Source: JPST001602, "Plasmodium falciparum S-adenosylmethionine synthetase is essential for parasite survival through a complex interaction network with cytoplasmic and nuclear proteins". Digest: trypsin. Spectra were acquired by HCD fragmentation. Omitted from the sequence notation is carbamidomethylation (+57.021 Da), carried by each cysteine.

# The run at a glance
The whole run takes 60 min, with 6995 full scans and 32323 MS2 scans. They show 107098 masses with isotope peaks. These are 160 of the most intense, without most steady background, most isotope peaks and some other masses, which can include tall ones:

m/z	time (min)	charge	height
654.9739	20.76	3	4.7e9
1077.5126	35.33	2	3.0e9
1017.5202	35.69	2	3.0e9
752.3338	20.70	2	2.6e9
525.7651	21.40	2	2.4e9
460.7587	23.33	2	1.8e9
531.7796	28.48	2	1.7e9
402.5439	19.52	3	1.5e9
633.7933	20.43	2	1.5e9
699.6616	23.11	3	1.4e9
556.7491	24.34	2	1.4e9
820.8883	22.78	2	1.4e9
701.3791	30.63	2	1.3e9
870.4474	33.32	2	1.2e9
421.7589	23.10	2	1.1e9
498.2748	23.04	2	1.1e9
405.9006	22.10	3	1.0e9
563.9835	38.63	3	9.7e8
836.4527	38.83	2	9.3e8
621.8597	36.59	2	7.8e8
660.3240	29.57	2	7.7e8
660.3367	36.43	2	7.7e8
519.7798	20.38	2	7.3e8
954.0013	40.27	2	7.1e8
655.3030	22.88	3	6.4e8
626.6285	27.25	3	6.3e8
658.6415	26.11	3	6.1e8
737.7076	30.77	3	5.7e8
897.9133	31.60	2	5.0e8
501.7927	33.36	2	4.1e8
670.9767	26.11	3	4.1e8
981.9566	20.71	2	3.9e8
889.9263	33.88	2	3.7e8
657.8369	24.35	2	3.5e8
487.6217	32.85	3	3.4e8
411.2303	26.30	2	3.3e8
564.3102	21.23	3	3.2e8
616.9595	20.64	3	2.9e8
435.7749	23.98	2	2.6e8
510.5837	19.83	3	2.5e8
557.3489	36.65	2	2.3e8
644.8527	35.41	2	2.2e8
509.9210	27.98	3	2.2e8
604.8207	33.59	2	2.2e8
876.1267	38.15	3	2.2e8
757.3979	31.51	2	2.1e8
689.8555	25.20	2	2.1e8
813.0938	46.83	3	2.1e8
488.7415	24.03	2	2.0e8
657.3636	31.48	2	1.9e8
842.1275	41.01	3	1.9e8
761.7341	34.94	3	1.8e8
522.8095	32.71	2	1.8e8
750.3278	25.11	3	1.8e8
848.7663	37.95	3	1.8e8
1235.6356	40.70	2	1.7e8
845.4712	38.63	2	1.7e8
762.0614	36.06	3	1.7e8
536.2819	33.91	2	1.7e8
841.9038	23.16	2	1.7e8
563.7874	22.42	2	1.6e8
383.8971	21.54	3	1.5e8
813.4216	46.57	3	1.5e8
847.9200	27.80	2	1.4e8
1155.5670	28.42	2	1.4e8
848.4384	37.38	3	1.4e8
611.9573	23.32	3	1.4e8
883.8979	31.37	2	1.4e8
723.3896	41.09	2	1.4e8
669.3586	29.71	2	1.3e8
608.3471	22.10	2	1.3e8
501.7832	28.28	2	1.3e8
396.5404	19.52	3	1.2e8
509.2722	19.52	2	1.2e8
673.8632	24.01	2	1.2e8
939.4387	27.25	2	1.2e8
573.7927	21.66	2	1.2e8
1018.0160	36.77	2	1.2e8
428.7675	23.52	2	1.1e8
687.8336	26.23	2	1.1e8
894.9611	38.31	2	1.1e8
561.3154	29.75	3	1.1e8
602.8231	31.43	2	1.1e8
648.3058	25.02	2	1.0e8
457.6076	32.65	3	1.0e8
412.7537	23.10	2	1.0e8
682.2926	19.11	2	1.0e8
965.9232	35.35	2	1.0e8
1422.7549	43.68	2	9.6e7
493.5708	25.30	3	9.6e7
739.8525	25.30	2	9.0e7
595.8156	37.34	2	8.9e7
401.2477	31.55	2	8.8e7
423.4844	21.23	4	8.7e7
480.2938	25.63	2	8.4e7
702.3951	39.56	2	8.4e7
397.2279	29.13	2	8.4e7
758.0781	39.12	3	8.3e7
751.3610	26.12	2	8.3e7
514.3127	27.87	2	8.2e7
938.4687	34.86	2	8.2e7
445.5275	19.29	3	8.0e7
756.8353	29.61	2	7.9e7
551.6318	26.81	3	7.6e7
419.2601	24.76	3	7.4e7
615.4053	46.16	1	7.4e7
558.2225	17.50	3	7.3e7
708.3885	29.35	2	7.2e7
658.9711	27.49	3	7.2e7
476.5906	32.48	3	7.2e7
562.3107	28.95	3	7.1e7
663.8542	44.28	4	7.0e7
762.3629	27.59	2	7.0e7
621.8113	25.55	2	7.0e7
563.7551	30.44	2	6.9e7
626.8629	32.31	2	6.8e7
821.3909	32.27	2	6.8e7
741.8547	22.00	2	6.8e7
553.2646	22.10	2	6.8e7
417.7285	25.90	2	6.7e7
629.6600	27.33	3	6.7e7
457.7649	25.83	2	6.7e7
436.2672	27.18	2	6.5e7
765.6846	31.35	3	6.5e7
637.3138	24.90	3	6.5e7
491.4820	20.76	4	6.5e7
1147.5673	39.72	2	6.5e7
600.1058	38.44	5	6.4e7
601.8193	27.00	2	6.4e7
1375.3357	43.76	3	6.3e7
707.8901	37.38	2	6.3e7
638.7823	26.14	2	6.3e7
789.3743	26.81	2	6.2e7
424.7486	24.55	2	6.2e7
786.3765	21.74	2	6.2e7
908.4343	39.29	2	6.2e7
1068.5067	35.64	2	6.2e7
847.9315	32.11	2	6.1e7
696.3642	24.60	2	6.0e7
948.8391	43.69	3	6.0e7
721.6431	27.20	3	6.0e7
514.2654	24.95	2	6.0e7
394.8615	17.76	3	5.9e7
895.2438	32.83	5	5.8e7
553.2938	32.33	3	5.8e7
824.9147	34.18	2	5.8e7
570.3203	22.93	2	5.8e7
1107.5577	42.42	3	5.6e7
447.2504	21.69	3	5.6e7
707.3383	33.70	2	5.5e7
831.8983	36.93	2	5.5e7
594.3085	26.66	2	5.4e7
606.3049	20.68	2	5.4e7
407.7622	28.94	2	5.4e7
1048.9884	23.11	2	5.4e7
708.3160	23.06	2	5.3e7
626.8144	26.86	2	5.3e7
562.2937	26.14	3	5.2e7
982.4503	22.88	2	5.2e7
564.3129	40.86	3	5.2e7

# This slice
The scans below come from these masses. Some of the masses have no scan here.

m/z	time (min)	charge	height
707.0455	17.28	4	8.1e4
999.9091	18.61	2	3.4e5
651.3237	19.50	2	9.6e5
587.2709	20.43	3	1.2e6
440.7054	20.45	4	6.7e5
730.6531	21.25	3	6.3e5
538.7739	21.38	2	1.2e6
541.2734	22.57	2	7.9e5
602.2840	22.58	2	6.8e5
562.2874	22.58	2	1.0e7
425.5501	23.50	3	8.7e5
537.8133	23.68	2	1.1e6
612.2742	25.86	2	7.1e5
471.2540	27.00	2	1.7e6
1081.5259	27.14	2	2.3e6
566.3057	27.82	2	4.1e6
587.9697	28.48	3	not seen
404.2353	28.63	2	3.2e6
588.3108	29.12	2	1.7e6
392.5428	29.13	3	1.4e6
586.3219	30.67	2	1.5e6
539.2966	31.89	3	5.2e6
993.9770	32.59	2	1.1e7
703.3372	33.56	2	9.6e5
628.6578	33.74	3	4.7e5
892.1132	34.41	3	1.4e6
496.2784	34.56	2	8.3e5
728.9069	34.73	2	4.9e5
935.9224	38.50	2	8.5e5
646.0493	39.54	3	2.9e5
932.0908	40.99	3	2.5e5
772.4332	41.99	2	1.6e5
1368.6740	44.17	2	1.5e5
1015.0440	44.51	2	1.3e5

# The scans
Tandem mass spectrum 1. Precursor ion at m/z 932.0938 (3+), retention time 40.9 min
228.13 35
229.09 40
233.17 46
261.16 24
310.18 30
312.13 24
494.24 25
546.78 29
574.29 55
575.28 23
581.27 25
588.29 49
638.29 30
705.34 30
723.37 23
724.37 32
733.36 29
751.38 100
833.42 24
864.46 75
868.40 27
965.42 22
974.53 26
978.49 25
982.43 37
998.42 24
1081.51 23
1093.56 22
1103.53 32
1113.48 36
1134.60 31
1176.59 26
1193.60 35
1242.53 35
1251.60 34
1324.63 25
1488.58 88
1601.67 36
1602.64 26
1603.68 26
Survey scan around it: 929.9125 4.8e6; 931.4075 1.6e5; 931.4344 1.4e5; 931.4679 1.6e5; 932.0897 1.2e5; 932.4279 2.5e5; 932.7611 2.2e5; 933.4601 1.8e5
Peak labels:
  310.18 y2
  574.29 y4
  705.34 y5
  868.40 y6
  982.43 y7
  1113.48 y8
  1242.53 y9
  1488.58 y11
  1601.67 y12
  494.24 b4
  581.27 b5
  638.29 b6
  751.38 b7
  864.46 b8
  978.49 b9
  546.78 b10++
  1193.60 b11
  965.42 y7-NH3
  733.36 b7-H2O
  1176.59 b11-NH3
  588.29 b11-H2O++
  228.13 int IN
  229.09 int NN
Match: ENHLSGIINNTIDMEMNYMTYYK
Match confidence: very strong
Not ruled out: none close

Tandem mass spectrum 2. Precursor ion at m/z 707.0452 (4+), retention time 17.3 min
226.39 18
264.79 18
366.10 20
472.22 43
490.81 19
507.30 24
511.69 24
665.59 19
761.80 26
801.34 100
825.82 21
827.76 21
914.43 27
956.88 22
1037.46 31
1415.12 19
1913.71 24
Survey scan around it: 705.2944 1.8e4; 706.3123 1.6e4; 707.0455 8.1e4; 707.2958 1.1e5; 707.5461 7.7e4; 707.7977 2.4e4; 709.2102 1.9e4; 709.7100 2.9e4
Peak labels:
  507.30 y4
  1037.46 y9
  472.22 b4
  801.34 b7
  914.43 b8
  825.82 y14-H2O++
Match: KNNDVDDINEEEDEEGNDEDTMKK
Match confidence: weak
Not ruled out: none close

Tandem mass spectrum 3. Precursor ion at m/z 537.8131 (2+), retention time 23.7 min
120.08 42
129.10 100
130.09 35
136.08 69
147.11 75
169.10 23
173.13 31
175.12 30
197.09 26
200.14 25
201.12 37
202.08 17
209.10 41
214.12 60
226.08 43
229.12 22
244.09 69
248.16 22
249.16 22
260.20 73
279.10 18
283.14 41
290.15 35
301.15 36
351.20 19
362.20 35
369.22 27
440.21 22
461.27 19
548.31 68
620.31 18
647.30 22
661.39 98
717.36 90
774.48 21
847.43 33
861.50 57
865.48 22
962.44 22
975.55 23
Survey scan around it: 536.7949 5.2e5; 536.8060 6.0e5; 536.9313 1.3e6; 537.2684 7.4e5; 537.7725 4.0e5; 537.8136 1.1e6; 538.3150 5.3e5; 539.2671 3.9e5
Peak labels:
  147.11 y1
  248.16 y2
  362.20 y3
  461.27 y4
  548.31 y5
  661.39 y6
  774.48 y7
  861.50 y8
  975.55 y9
  214.12 b2
  301.15 b3
  129.10 y1-H2O
  130.09 y1-NH3
  197.09 b2-NH3
  283.14 b3-H2O
Match: VNSIISVNTK
Match confidence: very strong
Not ruled out: none close

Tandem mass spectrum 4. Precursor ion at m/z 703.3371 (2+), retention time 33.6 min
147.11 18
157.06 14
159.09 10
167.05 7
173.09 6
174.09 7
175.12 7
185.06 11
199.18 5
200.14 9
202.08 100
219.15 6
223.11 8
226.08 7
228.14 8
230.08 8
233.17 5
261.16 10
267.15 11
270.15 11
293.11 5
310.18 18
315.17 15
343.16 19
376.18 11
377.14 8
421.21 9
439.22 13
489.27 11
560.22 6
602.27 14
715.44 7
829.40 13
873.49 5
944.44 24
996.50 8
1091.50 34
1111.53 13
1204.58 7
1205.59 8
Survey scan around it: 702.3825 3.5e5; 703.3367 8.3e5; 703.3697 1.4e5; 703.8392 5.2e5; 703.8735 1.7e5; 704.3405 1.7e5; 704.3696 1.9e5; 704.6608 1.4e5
Peak labels:
  147.11 y1
  310.18 y2
  439.22 y3
  944.44 y7
  1091.50 y8
  1204.58 y9
  202.08 b2
  315.17 b3
  421.21 y3-H2O
  185.06 b2-NH3
  174.09 a2
  200.14 int NI-CO
  228.14 int NI
  230.08 int DN
  293.11 int YE
  343.16 int DNL
  377.14 int FDN
Match: SNIFDNLYEYK
Match confidence: very strong
Not ruled out: none close

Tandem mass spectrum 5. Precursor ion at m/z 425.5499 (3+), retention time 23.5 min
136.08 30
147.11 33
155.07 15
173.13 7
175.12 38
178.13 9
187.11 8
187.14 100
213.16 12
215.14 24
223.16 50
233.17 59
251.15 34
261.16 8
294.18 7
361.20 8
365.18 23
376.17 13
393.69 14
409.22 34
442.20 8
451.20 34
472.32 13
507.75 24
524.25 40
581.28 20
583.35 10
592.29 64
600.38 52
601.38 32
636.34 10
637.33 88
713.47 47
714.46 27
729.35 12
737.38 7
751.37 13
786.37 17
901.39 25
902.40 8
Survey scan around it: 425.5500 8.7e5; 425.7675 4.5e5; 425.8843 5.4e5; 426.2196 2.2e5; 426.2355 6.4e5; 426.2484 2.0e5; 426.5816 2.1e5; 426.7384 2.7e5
Peak labels:
  175.12 y1
  592.29 y5
  729.35 y6
  365.18 y6++
  786.37 y7
  393.69 y7++
  901.39 y8
  451.20 y8++
  507.75 y9++
  581.28 y10++
  261.16 b2
  442.20 y8-H2O++
  233.17 a2
Match: IFLDGHGSCIR
Match confidence: very strong
Not ruled out: none close

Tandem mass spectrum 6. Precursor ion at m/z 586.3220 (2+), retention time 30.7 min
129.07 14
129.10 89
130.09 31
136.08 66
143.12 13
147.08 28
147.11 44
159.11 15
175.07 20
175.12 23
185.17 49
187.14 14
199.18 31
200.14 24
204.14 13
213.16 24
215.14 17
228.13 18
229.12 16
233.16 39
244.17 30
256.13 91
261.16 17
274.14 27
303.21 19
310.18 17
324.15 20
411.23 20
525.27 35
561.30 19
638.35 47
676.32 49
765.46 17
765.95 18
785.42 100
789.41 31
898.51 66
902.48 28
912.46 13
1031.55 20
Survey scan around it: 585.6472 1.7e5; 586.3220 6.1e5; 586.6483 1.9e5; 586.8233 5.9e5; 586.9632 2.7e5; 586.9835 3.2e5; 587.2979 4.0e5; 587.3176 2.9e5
Peak labels:
  147.11 y1
  310.18 y2
  411.23 y3
  525.27 y4
  638.35 y5
  785.42 y6
  898.51 y7
  175.07 b2
  274.14 b3
  129.10 y1-H2O
  130.09 y1-NH3
  256.13 b3-H2O
  147.08 a2
  185.17 int VI-CO
  200.14 int LN-CO
  213.16 int VI
  228.13 int LN
  233.16 int IF-CO
  261.16 int IF
  136.08 imm Y
Match: SSVIFLNTYK
Match confidence: very strong
Not ruled out: none close

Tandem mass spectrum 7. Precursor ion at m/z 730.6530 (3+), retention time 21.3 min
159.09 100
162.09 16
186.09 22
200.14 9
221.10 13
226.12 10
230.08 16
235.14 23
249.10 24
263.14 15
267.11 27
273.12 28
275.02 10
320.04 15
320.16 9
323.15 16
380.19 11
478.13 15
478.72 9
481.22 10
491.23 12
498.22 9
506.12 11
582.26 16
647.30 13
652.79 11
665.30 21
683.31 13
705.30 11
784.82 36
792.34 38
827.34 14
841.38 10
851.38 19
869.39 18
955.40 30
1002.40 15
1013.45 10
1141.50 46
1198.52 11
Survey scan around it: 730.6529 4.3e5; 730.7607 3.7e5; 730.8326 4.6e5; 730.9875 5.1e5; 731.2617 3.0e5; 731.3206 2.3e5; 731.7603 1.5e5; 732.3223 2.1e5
Peak labels:
  784.82 y12++
  267.11 b2
  380.19 b3
  249.10 b2-H2O
  491.23 b4-H2O
Match: EHLEIPQSEYHCQCTMK
Match confidence: weak
Not ruled out: none close

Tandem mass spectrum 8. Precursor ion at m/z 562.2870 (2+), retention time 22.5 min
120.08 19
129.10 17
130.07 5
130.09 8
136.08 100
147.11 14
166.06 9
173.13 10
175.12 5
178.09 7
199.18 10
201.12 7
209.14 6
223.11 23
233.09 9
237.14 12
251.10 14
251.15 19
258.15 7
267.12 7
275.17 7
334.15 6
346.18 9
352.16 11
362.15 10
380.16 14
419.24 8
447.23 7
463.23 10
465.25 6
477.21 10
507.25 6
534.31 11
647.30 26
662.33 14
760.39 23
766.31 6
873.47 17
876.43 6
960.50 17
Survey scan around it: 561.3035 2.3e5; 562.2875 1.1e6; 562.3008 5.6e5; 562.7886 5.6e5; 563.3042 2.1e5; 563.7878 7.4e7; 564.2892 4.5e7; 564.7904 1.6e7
Peak labels:
  147.11 y1
  275.17 y2
  647.30 y5
  760.39 y6
  873.47 y7
  960.50 y8
  251.10 b2
  129.10 y1-H2O
  130.09 y1-NH3
  258.15 y2-NH3
  233.09 b2-H2O
  346.18 b3-H2O
  223.11 a2
  173.13 int SL-CO
  201.12 int SL
  136.08 imm Y
Match: YSLLNEEQK
Match confidence: very strong
Not ruled out: none close

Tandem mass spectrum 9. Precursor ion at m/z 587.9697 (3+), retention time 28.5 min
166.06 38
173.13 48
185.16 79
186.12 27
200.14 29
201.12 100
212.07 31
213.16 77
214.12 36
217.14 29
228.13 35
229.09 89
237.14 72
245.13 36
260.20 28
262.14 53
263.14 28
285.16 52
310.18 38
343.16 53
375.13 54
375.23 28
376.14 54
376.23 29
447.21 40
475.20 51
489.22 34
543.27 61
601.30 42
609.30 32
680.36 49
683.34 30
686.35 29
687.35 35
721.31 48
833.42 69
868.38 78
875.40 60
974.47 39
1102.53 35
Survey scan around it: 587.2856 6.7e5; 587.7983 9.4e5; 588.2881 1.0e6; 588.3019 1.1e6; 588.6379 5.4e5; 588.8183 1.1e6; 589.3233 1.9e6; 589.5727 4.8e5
Peak labels:
  609.30 y5
  875.40 y7
  974.47 y8
  1102.53 y9
  601.30 y10++
  285.16 b3
  721.31 y6-NH3
Match: LGNLYVQVHEGFTER
Match confidence: strong
Not ruled out: none close

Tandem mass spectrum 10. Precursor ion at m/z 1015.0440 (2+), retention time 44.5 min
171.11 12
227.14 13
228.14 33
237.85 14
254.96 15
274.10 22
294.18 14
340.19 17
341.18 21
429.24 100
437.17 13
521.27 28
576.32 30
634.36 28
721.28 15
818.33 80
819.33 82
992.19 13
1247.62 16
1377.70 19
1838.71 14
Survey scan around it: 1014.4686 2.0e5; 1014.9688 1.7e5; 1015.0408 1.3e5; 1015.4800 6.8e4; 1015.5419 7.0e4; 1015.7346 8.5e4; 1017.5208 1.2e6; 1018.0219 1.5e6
Peak labels:
  429.24 y4
  576.32 y5
  1377.70 y12
  227.14 b2
  341.18 b3
  1247.62 y11-NH3
  521.27 b5-H2O
  634.36 b6-H2O
  228.14 int LN
Match: (+42.01)-ALNPTLIQGNEFLFPANK
Match confidence: strong
Not ruled out: none close

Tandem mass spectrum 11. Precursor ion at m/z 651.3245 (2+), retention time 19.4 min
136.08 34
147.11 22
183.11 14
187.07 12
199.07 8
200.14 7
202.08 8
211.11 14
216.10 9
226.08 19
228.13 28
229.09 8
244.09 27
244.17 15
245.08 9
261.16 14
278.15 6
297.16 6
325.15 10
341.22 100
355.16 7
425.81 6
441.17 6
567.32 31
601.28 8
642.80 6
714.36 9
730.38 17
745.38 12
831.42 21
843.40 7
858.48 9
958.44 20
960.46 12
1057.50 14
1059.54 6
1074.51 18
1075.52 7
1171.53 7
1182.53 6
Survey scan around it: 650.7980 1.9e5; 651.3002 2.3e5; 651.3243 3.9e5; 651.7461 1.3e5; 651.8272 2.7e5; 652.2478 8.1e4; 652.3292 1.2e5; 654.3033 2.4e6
Peak labels:
  147.11 y1
  244.17 y2
  341.22 y3
  567.32 y5
  730.38 y6
  831.42 y7
  960.46 y8
  1074.51 y9
  228.13 b2
  1057.50 y9-NH3
  1171.53 y10-NH3
  211.11 b2-NH3
  325.15 b3-NH3
  200.14 a2
  216.10 int NE-CO
  226.08 int NE-H2O
  229.09 int NN
  244.09 int NE
  136.08 imm Y
Match: LNNETYPEPPK
Match confidence: very strong
Not ruled out: none close

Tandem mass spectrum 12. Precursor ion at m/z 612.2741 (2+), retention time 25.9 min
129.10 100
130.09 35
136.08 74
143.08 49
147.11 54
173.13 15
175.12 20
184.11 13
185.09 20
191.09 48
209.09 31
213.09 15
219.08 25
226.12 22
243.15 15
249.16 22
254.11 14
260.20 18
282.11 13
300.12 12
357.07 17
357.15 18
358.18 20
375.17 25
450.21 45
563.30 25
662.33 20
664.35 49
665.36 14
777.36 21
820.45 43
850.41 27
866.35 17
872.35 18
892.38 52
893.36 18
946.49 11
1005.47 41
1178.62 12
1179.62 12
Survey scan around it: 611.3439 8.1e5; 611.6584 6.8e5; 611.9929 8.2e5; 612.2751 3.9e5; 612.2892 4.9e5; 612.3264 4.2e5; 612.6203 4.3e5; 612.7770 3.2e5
Peak labels:
  175.12 y1
  662.33 y5
  777.36 y6
  892.38 y7
  1005.47 y8
  219.08 b2
  191.09 a2
Match: SMIDDNMEIR
Match confidence: very strong
Not ruled out: none close

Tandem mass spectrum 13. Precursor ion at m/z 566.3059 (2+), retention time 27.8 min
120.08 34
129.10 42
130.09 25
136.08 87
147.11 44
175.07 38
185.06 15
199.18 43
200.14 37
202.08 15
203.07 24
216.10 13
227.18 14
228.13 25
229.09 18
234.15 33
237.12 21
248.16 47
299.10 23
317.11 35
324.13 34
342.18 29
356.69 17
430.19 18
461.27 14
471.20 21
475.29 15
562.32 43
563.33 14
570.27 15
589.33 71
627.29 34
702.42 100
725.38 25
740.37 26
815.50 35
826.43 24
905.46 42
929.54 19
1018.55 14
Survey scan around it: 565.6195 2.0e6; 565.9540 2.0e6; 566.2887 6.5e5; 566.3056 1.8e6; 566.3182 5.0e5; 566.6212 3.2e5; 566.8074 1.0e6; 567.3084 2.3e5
Peak labels:
  147.11 y1
  248.16 y2
  475.29 y4
  589.33 y5
  702.42 y6
  815.50 y7
  929.54 y8
  203.07 b2
  317.11 b3
  430.19 b4
  129.10 y1-H2O
  130.09 y1-NH3
  185.06 b2-H2O
  299.10 b3-H2O
  175.07 a2
  199.18 int LL-CO
  200.14 int NL-CO
  202.08 int SN
  227.18 int LL
  228.13 int NL
  229.09 int NN
  342.18 int LNN
Match: DSNLLNNITK
Match confidence: very strong
Not ruled out: none close
Apparently also in the isolation window: GEHFVGLETYTNISK, 3+, precursor 565.62. Ions: y2 234.15, b3 324.13, y4 461.27, b4 471.20, y5 562.32, b5 570.27, b6 627.29, y6 725.38, b7 740.37, y7 826.43

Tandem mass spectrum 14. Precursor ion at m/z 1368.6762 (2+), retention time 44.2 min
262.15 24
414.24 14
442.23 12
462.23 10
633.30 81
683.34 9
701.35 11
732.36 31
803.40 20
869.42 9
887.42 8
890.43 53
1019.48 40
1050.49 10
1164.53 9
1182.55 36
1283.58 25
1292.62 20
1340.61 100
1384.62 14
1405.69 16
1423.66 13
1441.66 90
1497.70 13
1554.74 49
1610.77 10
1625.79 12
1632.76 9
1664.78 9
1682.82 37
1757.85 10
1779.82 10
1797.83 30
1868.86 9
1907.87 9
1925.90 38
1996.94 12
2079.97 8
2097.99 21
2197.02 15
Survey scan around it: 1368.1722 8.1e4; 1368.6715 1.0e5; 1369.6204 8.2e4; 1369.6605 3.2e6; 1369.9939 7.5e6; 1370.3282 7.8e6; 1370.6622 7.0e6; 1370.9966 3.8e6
Peak labels:
  1384.62 y12
  1497.70 y13
  1610.77 y14
  1757.85 y15
  1164.53 y21-H2O++
Match: ILYGDTDSLFLLNETTDDIQSSFK as its M+1 isotope
Match confidence: weak
Not ruled out: none close

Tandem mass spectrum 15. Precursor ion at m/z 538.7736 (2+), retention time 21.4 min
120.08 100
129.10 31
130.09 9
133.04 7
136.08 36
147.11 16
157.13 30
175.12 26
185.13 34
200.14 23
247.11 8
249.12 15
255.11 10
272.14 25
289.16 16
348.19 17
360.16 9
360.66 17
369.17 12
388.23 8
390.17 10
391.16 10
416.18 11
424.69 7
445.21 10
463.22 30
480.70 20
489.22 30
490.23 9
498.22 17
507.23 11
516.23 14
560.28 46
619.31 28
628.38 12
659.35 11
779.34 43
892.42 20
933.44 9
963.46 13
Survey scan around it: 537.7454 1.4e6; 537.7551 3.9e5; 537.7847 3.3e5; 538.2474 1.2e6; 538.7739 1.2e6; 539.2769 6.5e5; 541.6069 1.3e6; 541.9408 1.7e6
Peak labels:
  147.11 y1
  348.19 y4
  463.22 y5
  619.31 y7
  779.34 y8
  390.17 y8++
  892.42 y9
  963.46 y10
  185.13 b2
  129.10 y1-H2O
  130.09 y1-NH3
  445.21 y5-H2O
  157.13 a2
  133.04 imm C(cam)
Match: IAICGVN(+0.98)GSGK
Match confidence: very strong
Not ruled out: none close

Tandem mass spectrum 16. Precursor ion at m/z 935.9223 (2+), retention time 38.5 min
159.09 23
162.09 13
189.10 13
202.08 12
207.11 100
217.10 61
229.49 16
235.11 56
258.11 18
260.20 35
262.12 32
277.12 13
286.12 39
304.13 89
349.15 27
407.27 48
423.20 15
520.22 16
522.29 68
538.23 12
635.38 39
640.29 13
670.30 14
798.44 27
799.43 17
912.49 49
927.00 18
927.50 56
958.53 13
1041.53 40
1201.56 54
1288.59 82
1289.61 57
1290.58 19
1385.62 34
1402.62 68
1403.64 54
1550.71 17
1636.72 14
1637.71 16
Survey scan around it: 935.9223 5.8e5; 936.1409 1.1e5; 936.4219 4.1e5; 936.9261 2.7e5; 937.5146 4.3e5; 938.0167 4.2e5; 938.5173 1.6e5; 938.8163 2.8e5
Peak labels:
  260.20 y2
  407.27 y3
  522.29 y4
  635.38 y5
  798.44 y6
  912.49 y7
  1041.53 y8
  1201.56 y9
  1288.59 y10
  1402.62 y11
  1636.72 y13
  235.11 b2
  1385.62 y11-NH3
  217.10 b2-H2O
  304.13 b3-H2O
  207.11 a2
  202.08 int NS
  262.12 int FN
  349.15 int SFN
  1637.71 y13 M+1
Match: FSSFNSCENYLDFLK
Match confidence: very strong
Not ruled out: none close

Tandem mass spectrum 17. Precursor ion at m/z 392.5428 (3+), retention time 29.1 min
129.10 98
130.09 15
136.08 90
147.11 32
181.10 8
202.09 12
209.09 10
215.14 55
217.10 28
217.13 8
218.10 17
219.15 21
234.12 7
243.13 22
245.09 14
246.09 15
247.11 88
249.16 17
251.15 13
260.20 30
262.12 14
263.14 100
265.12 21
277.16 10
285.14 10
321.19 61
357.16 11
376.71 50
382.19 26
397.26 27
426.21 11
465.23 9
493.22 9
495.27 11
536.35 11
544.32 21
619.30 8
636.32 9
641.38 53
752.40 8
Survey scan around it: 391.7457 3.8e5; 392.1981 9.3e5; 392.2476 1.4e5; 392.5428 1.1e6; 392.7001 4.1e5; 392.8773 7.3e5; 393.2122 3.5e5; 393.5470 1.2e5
Peak labels:
  147.11 y1
  260.20 y2
  397.26 y3
  544.32 y4
  641.38 y5
  321.19 y5++
  129.10 y1-H2O
  130.09 y1-NH3
  752.40 y6-H2O
  376.71 y6-H2O++
  265.12 a2
  382.19 int PFH
  495.27 int PFHL
  136.08 imm Y
Match: EYLEPFHLK
Match confidence: very strong
Not ruled out: none close

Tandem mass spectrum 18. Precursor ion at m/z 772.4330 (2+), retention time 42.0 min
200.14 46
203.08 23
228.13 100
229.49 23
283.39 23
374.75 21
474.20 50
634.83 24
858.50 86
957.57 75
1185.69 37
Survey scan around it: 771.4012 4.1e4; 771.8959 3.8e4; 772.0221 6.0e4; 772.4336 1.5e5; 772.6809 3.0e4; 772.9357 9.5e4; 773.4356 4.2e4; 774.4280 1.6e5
Peak labels:
  858.50 y8
  957.57 y9
  1185.69 y11
  228.13 b2
  474.20 b4
  200.14 a2
Match: LNMDIVSGLNNLIK
Match confidence: strong
Not ruled out: none close

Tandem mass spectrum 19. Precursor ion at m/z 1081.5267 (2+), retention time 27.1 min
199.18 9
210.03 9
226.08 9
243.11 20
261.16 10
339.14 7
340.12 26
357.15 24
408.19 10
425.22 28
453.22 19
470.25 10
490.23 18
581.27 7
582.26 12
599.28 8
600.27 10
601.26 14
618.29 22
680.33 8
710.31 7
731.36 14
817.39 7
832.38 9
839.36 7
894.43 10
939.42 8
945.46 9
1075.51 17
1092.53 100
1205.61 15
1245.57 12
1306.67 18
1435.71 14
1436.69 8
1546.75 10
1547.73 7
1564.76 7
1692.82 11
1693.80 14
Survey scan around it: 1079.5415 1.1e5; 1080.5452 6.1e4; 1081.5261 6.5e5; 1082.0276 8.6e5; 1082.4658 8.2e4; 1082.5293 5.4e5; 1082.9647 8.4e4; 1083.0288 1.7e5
Peak labels:
  261.16 y2
  490.23 y4
  618.29 y5
  731.36 y6
  894.43 y7
  1092.53 y9
  1205.61 y10
  1306.67 y11
  1435.71 y12
  1692.82 y14
  243.11 b2
  357.15 b3
  599.28 b5
  600.27 y5-H2O
  601.26 y5-NH3
  1075.51 y9-NH3
  1546.75 y13-NH3
  226.08 b2-NH3
  339.14 b3-H2O
  340.12 b3-NH3
  453.22 b4-NH3
  581.27 b5-H2O
  582.26 b5-NH3
  710.31 b6-NH3
  839.36 b7-NH3
  939.42 b8-H2O
Match: QNNIEQETLPTYIQNDNK
Match confidence: very strong
Not ruled out: none close

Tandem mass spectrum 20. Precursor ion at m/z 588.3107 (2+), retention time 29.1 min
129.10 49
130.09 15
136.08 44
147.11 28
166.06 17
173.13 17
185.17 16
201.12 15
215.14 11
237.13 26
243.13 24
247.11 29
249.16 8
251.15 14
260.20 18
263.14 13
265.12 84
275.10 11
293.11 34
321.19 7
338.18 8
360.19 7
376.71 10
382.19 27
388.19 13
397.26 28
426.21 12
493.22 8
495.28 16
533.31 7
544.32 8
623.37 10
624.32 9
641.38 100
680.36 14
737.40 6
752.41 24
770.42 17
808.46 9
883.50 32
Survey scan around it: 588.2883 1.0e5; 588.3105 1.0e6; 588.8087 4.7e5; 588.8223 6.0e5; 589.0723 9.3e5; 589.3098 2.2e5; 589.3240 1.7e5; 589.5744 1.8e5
The same neutral mass as scan 17, at another charge and at about the same time. Shared peaks include that scan's y1, y2, y3, y4, y5 and y5++.
Peak labels:
  147.11 y1
  260.20 y2
  397.26 y3
  544.32 y4
  641.38 y5
  321.19 y5++
  770.42 y6
  883.50 y7
  293.11 b2
  129.10 y1-H2O
  130.09 y1-NH3
  752.41 y6-H2O
  376.71 y6-H2O++
  275.10 b2-H2O
  388.19 b3-H2O
  265.12 a2
  215.14 int LE-CO
  243.13 int LE
  251.15 int HL
  382.19 int PFH
  495.28 int PFHL
  136.08 imm Y
Match: EYLEPFHLK
Match confidence: very strong
Not ruled out: none close

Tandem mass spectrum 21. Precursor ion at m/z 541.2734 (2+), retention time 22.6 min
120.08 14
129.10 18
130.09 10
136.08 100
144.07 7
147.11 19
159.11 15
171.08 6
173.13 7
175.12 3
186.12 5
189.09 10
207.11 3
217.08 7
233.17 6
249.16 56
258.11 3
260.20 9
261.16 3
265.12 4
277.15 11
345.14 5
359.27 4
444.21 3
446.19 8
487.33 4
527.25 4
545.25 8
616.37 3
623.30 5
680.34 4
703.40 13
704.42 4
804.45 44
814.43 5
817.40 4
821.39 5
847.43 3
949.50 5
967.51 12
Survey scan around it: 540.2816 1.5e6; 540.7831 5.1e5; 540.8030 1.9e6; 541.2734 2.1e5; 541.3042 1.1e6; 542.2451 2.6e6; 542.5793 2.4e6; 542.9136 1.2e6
Peak labels:
  147.11 y1
  260.20 y2
  821.39 y8
  261.16 b2
  129.10 y1-H2O
  130.09 y1-NH3
  545.25 b5-H2O
  233.17 a2
  120.08 imm F
Match: FLACAGSDIK
Match confidence: strong
Not ruled out: none close
Apparently also in the isolation window: LYTSEQVLK, 2+, precursor 540.80. Ions: b2 277.15, y3 359.27, y4 487.33, y5 616.37, y6 703.40, y7 804.45, y8 967.51

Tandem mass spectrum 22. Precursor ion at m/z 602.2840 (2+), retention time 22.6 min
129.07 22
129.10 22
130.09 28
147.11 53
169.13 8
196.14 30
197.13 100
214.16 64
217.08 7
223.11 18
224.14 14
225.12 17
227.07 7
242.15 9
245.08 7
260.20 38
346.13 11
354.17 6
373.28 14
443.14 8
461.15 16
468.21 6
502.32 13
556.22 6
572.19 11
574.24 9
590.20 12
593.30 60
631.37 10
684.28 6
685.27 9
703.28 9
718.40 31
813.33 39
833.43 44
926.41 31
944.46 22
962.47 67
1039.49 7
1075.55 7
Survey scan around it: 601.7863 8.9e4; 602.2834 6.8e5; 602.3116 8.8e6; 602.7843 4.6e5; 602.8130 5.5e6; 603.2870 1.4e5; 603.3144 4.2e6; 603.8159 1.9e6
Peak labels:
  147.11 y1
  129.10 y1-H2O
  130.09 y1-NH3
  223.11 a2
Match: SYDSQFIDTK
Match confidence: weak
Not ruled out: TDGDYDYLIK as its M+1 isotope [very weak]
Different peptides fit this precursor.
Apparently also in the isolation window: QIEDSEEIIK, 2+, precursor 602.31. Ions: b2 242.15, y2 260.20, y3 373.28, y4 502.32, y5 631.37, y6 718.40, y7 833.43, y8 962.47, y9 1075.55

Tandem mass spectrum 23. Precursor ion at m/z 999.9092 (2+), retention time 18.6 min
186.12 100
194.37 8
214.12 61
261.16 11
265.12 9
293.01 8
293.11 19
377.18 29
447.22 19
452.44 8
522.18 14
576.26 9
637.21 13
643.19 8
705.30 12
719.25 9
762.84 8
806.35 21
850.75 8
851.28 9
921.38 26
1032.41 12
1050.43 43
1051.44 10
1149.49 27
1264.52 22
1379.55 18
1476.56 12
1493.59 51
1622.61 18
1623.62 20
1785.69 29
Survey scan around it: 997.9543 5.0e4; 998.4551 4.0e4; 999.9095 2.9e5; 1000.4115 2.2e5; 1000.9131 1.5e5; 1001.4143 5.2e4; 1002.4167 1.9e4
Peak labels:
  261.16 y2
  447.22 y4
  576.26 y5
  705.30 y6
  806.35 y7
  921.38 y8
  1050.43 y9
  1149.49 y10
  1264.52 y11
  1379.55 y12
  1493.59 y13
  1622.61 y14
  1785.69 y15
  214.12 b2
  377.18 b3
  1032.41 y9-H2O
  1476.56 y13-NH3
  186.12 a2
  265.12 int YE-CO
  293.11 int YE
  522.18 int YEND
  1623.62 y14 M+1
Match: NVYENDDVEDTEEDANK
Match confidence: very strong
Not ruled out: none close

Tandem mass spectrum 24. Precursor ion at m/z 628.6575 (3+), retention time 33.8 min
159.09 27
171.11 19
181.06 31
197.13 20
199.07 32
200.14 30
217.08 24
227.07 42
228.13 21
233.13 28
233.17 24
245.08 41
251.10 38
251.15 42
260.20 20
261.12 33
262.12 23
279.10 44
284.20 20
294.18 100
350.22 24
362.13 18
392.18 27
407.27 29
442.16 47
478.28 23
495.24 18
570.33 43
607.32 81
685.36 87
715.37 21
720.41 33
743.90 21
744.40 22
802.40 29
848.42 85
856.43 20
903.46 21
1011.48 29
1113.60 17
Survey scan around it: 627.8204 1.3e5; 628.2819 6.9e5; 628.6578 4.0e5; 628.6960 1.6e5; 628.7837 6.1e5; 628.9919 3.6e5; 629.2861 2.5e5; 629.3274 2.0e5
Peak labels:
  260.20 y2
  715.37 y5
  802.40 y6
  903.46 y7
  251.15 b2
  350.22 b3
  478.28 b4
  607.32 b5
  720.41 b6
Match: LHVQEIFNTSYEYLK
Match confidence: very strong
Not ruled out: none close
Apparently also in the isolation window: EDYYDYLFK, 2+, precursor 628.28. Ions: b2 245.08, y2 294.18, y3 407.27, y4 570.33, y5 685.36, y6 848.42, y7 1011.48

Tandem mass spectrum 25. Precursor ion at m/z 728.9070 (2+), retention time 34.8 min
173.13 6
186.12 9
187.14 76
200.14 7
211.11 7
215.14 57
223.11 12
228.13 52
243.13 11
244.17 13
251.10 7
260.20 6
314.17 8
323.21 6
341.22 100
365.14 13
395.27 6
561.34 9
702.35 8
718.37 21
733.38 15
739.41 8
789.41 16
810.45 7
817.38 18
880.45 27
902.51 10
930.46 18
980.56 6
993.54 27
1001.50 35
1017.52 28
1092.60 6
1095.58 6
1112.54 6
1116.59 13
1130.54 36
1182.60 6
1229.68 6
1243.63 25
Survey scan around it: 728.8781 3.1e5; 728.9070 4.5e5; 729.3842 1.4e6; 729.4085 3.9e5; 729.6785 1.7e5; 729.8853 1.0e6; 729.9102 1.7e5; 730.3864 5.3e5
Peak labels:
  260.20 y2
  718.37 y7
  789.41 y8
  902.51 y9
  1017.52 y10
  1116.59 y11
  1229.68 y12
  228.13 b2
  341.22 b3
  211.11 b2-NH3
  323.21 b3-H2O
  200.14 a2
Match: LNLVDLAGSENALK
Match confidence: very strong
Not ruled out: none close
Apparently also in the isolation window: TLIEALDTMEPPK, 2+, precursor 729.38. Ions: b2 215.14, y2 244.17, y6 702.35, y7 817.38, y8 930.46, y9 1001.50, y10 1130.54, y11 1243.63

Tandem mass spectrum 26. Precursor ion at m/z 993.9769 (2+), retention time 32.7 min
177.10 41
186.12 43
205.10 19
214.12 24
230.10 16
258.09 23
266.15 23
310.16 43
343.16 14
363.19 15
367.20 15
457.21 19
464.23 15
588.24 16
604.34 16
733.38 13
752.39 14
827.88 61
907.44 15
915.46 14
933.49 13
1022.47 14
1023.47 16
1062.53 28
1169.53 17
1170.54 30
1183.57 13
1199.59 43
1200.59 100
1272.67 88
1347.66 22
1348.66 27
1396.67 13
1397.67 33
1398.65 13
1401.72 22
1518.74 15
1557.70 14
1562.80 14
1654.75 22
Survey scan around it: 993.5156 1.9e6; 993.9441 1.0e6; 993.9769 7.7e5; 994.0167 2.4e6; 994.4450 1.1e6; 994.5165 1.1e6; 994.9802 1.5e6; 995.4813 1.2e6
Peak labels:
  604.34 y5
  733.38 y6
  933.49 y8
  1062.53 y9
  1272.67 y11
  214.12 b2
  343.16 b3
  457.21 b4
  186.12 a2
Match: NVENM(+15.99)E(-18.01)PIETVESIEQK
Match confidence: moderate
Not ruled out: NVE(-18.01)NM(+15.99)EPIETVESIEQK [very weak]
Positional isomers that this scan does not fully resolve.

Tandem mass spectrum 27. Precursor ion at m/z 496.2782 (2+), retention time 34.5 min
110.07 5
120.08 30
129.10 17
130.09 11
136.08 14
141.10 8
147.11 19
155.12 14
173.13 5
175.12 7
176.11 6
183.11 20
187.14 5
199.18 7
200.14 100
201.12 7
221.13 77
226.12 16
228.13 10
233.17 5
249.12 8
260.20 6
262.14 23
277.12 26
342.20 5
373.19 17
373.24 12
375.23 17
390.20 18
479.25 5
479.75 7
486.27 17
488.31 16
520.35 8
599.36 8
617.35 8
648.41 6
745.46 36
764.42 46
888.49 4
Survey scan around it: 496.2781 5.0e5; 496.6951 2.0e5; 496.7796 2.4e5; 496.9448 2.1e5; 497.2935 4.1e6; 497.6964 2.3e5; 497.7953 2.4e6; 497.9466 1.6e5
Peak labels:
  147.11 y1
  262.14 y2
  375.23 y3
  488.31 y4
  617.35 y5
  764.42 y6
  228.13 b2
  129.10 y1-H2O
  130.09 y1-NH3
  200.14 a2
  249.12 int FE-CO
  277.12 int FE
  342.20 int IID
  390.20 int IFE
  120.08 imm F
Match: NIFEIIDK
Match confidence: very strong
Not ruled out: none close

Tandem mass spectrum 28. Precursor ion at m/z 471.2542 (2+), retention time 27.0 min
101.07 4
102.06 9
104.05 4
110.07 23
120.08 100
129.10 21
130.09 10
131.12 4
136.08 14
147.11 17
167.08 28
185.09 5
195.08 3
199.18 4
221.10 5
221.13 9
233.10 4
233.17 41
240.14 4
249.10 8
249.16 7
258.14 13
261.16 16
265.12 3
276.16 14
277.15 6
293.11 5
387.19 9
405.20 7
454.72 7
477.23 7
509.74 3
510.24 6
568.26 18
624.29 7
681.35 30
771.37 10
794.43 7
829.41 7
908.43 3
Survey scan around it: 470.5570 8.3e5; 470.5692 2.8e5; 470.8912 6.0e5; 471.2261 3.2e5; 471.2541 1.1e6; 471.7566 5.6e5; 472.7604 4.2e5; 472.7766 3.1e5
Peak labels:
  147.11 y1
  276.16 y2
  405.20 y3
  568.26 y4
  681.35 y5
  794.43 y6
  261.16 b2
  129.10 y1-H2O
  130.09 y1-NH3
  258.14 y2-H2O
  387.19 y3-H2O
  233.17 a2
  249.16 int IY-CO
  265.12 int YE-CO
  277.15 int IY
  293.11 int YE
  102.06 imm E
  120.08 imm F
  136.08 imm Y
Match: FLIYEEK
Match confidence: very strong
Not ruled out: none close

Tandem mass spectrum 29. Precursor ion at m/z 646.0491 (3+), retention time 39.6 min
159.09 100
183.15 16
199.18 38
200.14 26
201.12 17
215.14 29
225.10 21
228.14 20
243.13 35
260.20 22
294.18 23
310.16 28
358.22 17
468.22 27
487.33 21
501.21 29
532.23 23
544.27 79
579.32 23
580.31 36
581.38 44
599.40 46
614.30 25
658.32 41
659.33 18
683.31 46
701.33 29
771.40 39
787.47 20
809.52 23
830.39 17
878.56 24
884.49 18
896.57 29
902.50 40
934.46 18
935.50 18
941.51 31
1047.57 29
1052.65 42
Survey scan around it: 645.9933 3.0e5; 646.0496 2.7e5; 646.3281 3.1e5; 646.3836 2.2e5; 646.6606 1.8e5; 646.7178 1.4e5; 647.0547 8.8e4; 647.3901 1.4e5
Peak labels:
  544.27 y5
  658.32 y6
  771.40 y7
  884.49 y8
  941.51 y9
  599.40 b5
  809.52 b7
  896.57 b8
  1052.65 b10
  581.38 b5-H2O
  878.56 b8-H2O
  358.22 int PLF
Match: KPLFIPISVGLINPENGK
Match confidence: strong
Not ruled out: none close
Apparently also in the isolation window: HSFEISFWDSNVNLIK, 3+, precursor 645.99. Ions: b2 225.10, y2 260.20, y4 487.33, b4 501.21, b6 701.33, y7 787.47, y8 902.50

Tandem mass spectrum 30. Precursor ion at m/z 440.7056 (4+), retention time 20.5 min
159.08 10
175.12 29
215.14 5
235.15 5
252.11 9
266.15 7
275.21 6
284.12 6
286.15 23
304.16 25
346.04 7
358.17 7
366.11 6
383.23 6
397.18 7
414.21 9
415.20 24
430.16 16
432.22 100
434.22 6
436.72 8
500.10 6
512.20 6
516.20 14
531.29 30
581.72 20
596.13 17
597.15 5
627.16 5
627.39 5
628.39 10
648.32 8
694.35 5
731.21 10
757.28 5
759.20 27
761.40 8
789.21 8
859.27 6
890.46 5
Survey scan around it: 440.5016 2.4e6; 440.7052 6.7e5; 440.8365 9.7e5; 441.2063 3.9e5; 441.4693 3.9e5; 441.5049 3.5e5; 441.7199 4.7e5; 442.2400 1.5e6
Peak labels:
  275.21 y2
  648.32 y5
  761.40 y6
  890.46 y7
  512.20 b4
  757.28 b6
  436.72 y7-H2O++
Match: MNHEMNIELDEEKK
Match confidence: strong
Not ruled out: none close

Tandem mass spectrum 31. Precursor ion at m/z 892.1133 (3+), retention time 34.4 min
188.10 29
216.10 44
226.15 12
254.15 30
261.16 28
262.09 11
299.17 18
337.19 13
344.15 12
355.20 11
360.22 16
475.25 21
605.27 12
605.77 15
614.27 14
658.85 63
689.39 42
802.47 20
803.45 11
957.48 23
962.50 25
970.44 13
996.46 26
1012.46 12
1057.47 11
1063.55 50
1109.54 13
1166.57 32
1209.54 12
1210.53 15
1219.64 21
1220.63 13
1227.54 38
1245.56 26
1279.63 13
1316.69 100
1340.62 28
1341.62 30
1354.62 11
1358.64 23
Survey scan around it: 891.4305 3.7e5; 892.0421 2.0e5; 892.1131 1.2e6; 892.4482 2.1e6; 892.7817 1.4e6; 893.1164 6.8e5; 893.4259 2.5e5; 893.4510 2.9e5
Peak labels:
  261.16 y2
  360.22 y3
  475.25 y4
  689.39 y6
  802.47 y7
  962.50 y8
  1063.55 y9
  1219.64 y11
  1316.69 y12
  658.85 y12++
  216.10 b2
  970.44 b8
  1057.47 b9
  1245.56 b11
  1358.64 b12
  1227.54 b11-H2O
  614.27 b11-H2O++
  1340.62 b12-H2O
  1341.62 b12-NH3
  188.10 a2
  254.15 int PGV
  262.09 int TC
  355.20 int PGVT
Match: NTNEFNIHSSTIPGVTCITLDVNK
Match confidence: very strong
Not ruled out: none close

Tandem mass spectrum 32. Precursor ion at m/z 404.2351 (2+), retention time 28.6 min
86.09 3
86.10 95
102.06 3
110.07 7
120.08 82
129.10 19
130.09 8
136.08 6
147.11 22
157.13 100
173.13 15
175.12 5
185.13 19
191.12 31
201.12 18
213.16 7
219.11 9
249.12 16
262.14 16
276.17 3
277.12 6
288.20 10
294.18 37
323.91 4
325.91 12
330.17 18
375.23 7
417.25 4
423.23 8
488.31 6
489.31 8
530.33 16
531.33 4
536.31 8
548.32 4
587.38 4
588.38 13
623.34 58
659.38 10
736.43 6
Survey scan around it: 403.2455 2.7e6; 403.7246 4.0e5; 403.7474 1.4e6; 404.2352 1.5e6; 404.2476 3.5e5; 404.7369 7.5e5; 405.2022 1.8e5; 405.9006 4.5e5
Peak labels:
  147.11 y1
  294.18 y2
  423.23 y3
  536.31 y4
  623.34 y5
  736.43 y6
  185.13 b2
  129.10 y1-H2O
  130.09 y1-NH3
  276.17 y2-H2O
  157.13 a2
  173.13 int LS-CO
  201.12 int LS
  249.12 int EF-CO
  277.12 int EF
  330.17 int SLE
  86.10 imm L/I
  102.06 imm E
  120.08 imm F
Match: ALSLEFK
Match confidence: very strong
Not ruled out: none close

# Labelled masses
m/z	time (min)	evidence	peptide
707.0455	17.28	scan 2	KNNDVDDINEEEDEEGNDEDTMKK (uncertain)
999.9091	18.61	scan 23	NVYENDDVEDTEEDANK
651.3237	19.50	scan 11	LNNETYPEPPK
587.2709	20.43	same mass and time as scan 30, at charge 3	MNHEMNIELDEEKK
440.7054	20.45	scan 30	MNHEMNIELDEEKK
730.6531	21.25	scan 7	EHLEIPQSEYHCQCTMK (uncertain)
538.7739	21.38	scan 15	IAICGVN(+0.98)GSGK
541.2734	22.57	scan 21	FLACAGSDIK
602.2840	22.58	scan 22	SYDSQFIDTK (uncertain)
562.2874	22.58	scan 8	YSLLNEEQK
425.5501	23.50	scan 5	IFLDGHGSCIR
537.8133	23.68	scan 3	VNSIISVNTK
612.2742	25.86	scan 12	SMIDDNMEIR
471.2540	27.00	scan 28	FLIYEEK
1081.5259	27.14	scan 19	QNNIEQETLPTYIQNDNK
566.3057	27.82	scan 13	DSNLLNNITK
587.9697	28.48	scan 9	LGNLYVQVHEGFTER
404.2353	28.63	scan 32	ALSLEFK
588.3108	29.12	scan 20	EYLEPFHLK
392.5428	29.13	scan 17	EYLEPFHLK
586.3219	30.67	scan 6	SSVIFLNTYK
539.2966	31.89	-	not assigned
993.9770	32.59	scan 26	NVENM(+15.99)E(-18.01)PIETVESIEQK (site uncertain)
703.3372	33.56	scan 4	SNIFDNLYEYK
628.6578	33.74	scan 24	LHVQEIFNTSYEYLK
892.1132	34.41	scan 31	NTNEFNIHSSTIPGVTCITLDVNK
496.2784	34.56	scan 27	NIFEIIDK
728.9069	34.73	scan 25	LNLVDLAGSENALK
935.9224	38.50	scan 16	FSSFNSCENYLDFLK
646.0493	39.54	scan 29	KPLFIPISVGLINPENGK
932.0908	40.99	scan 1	ENHLSGIINNTIDMEMNYMTYYK
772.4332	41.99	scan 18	LNMDIVSGLNNLIK
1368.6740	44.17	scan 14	ILYGDTDSLFLLNETTDDIQSSFK as its M+1 isotope (uncertain)
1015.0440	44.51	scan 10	(+42.01)-ALNPTLIQGNEFLFPANK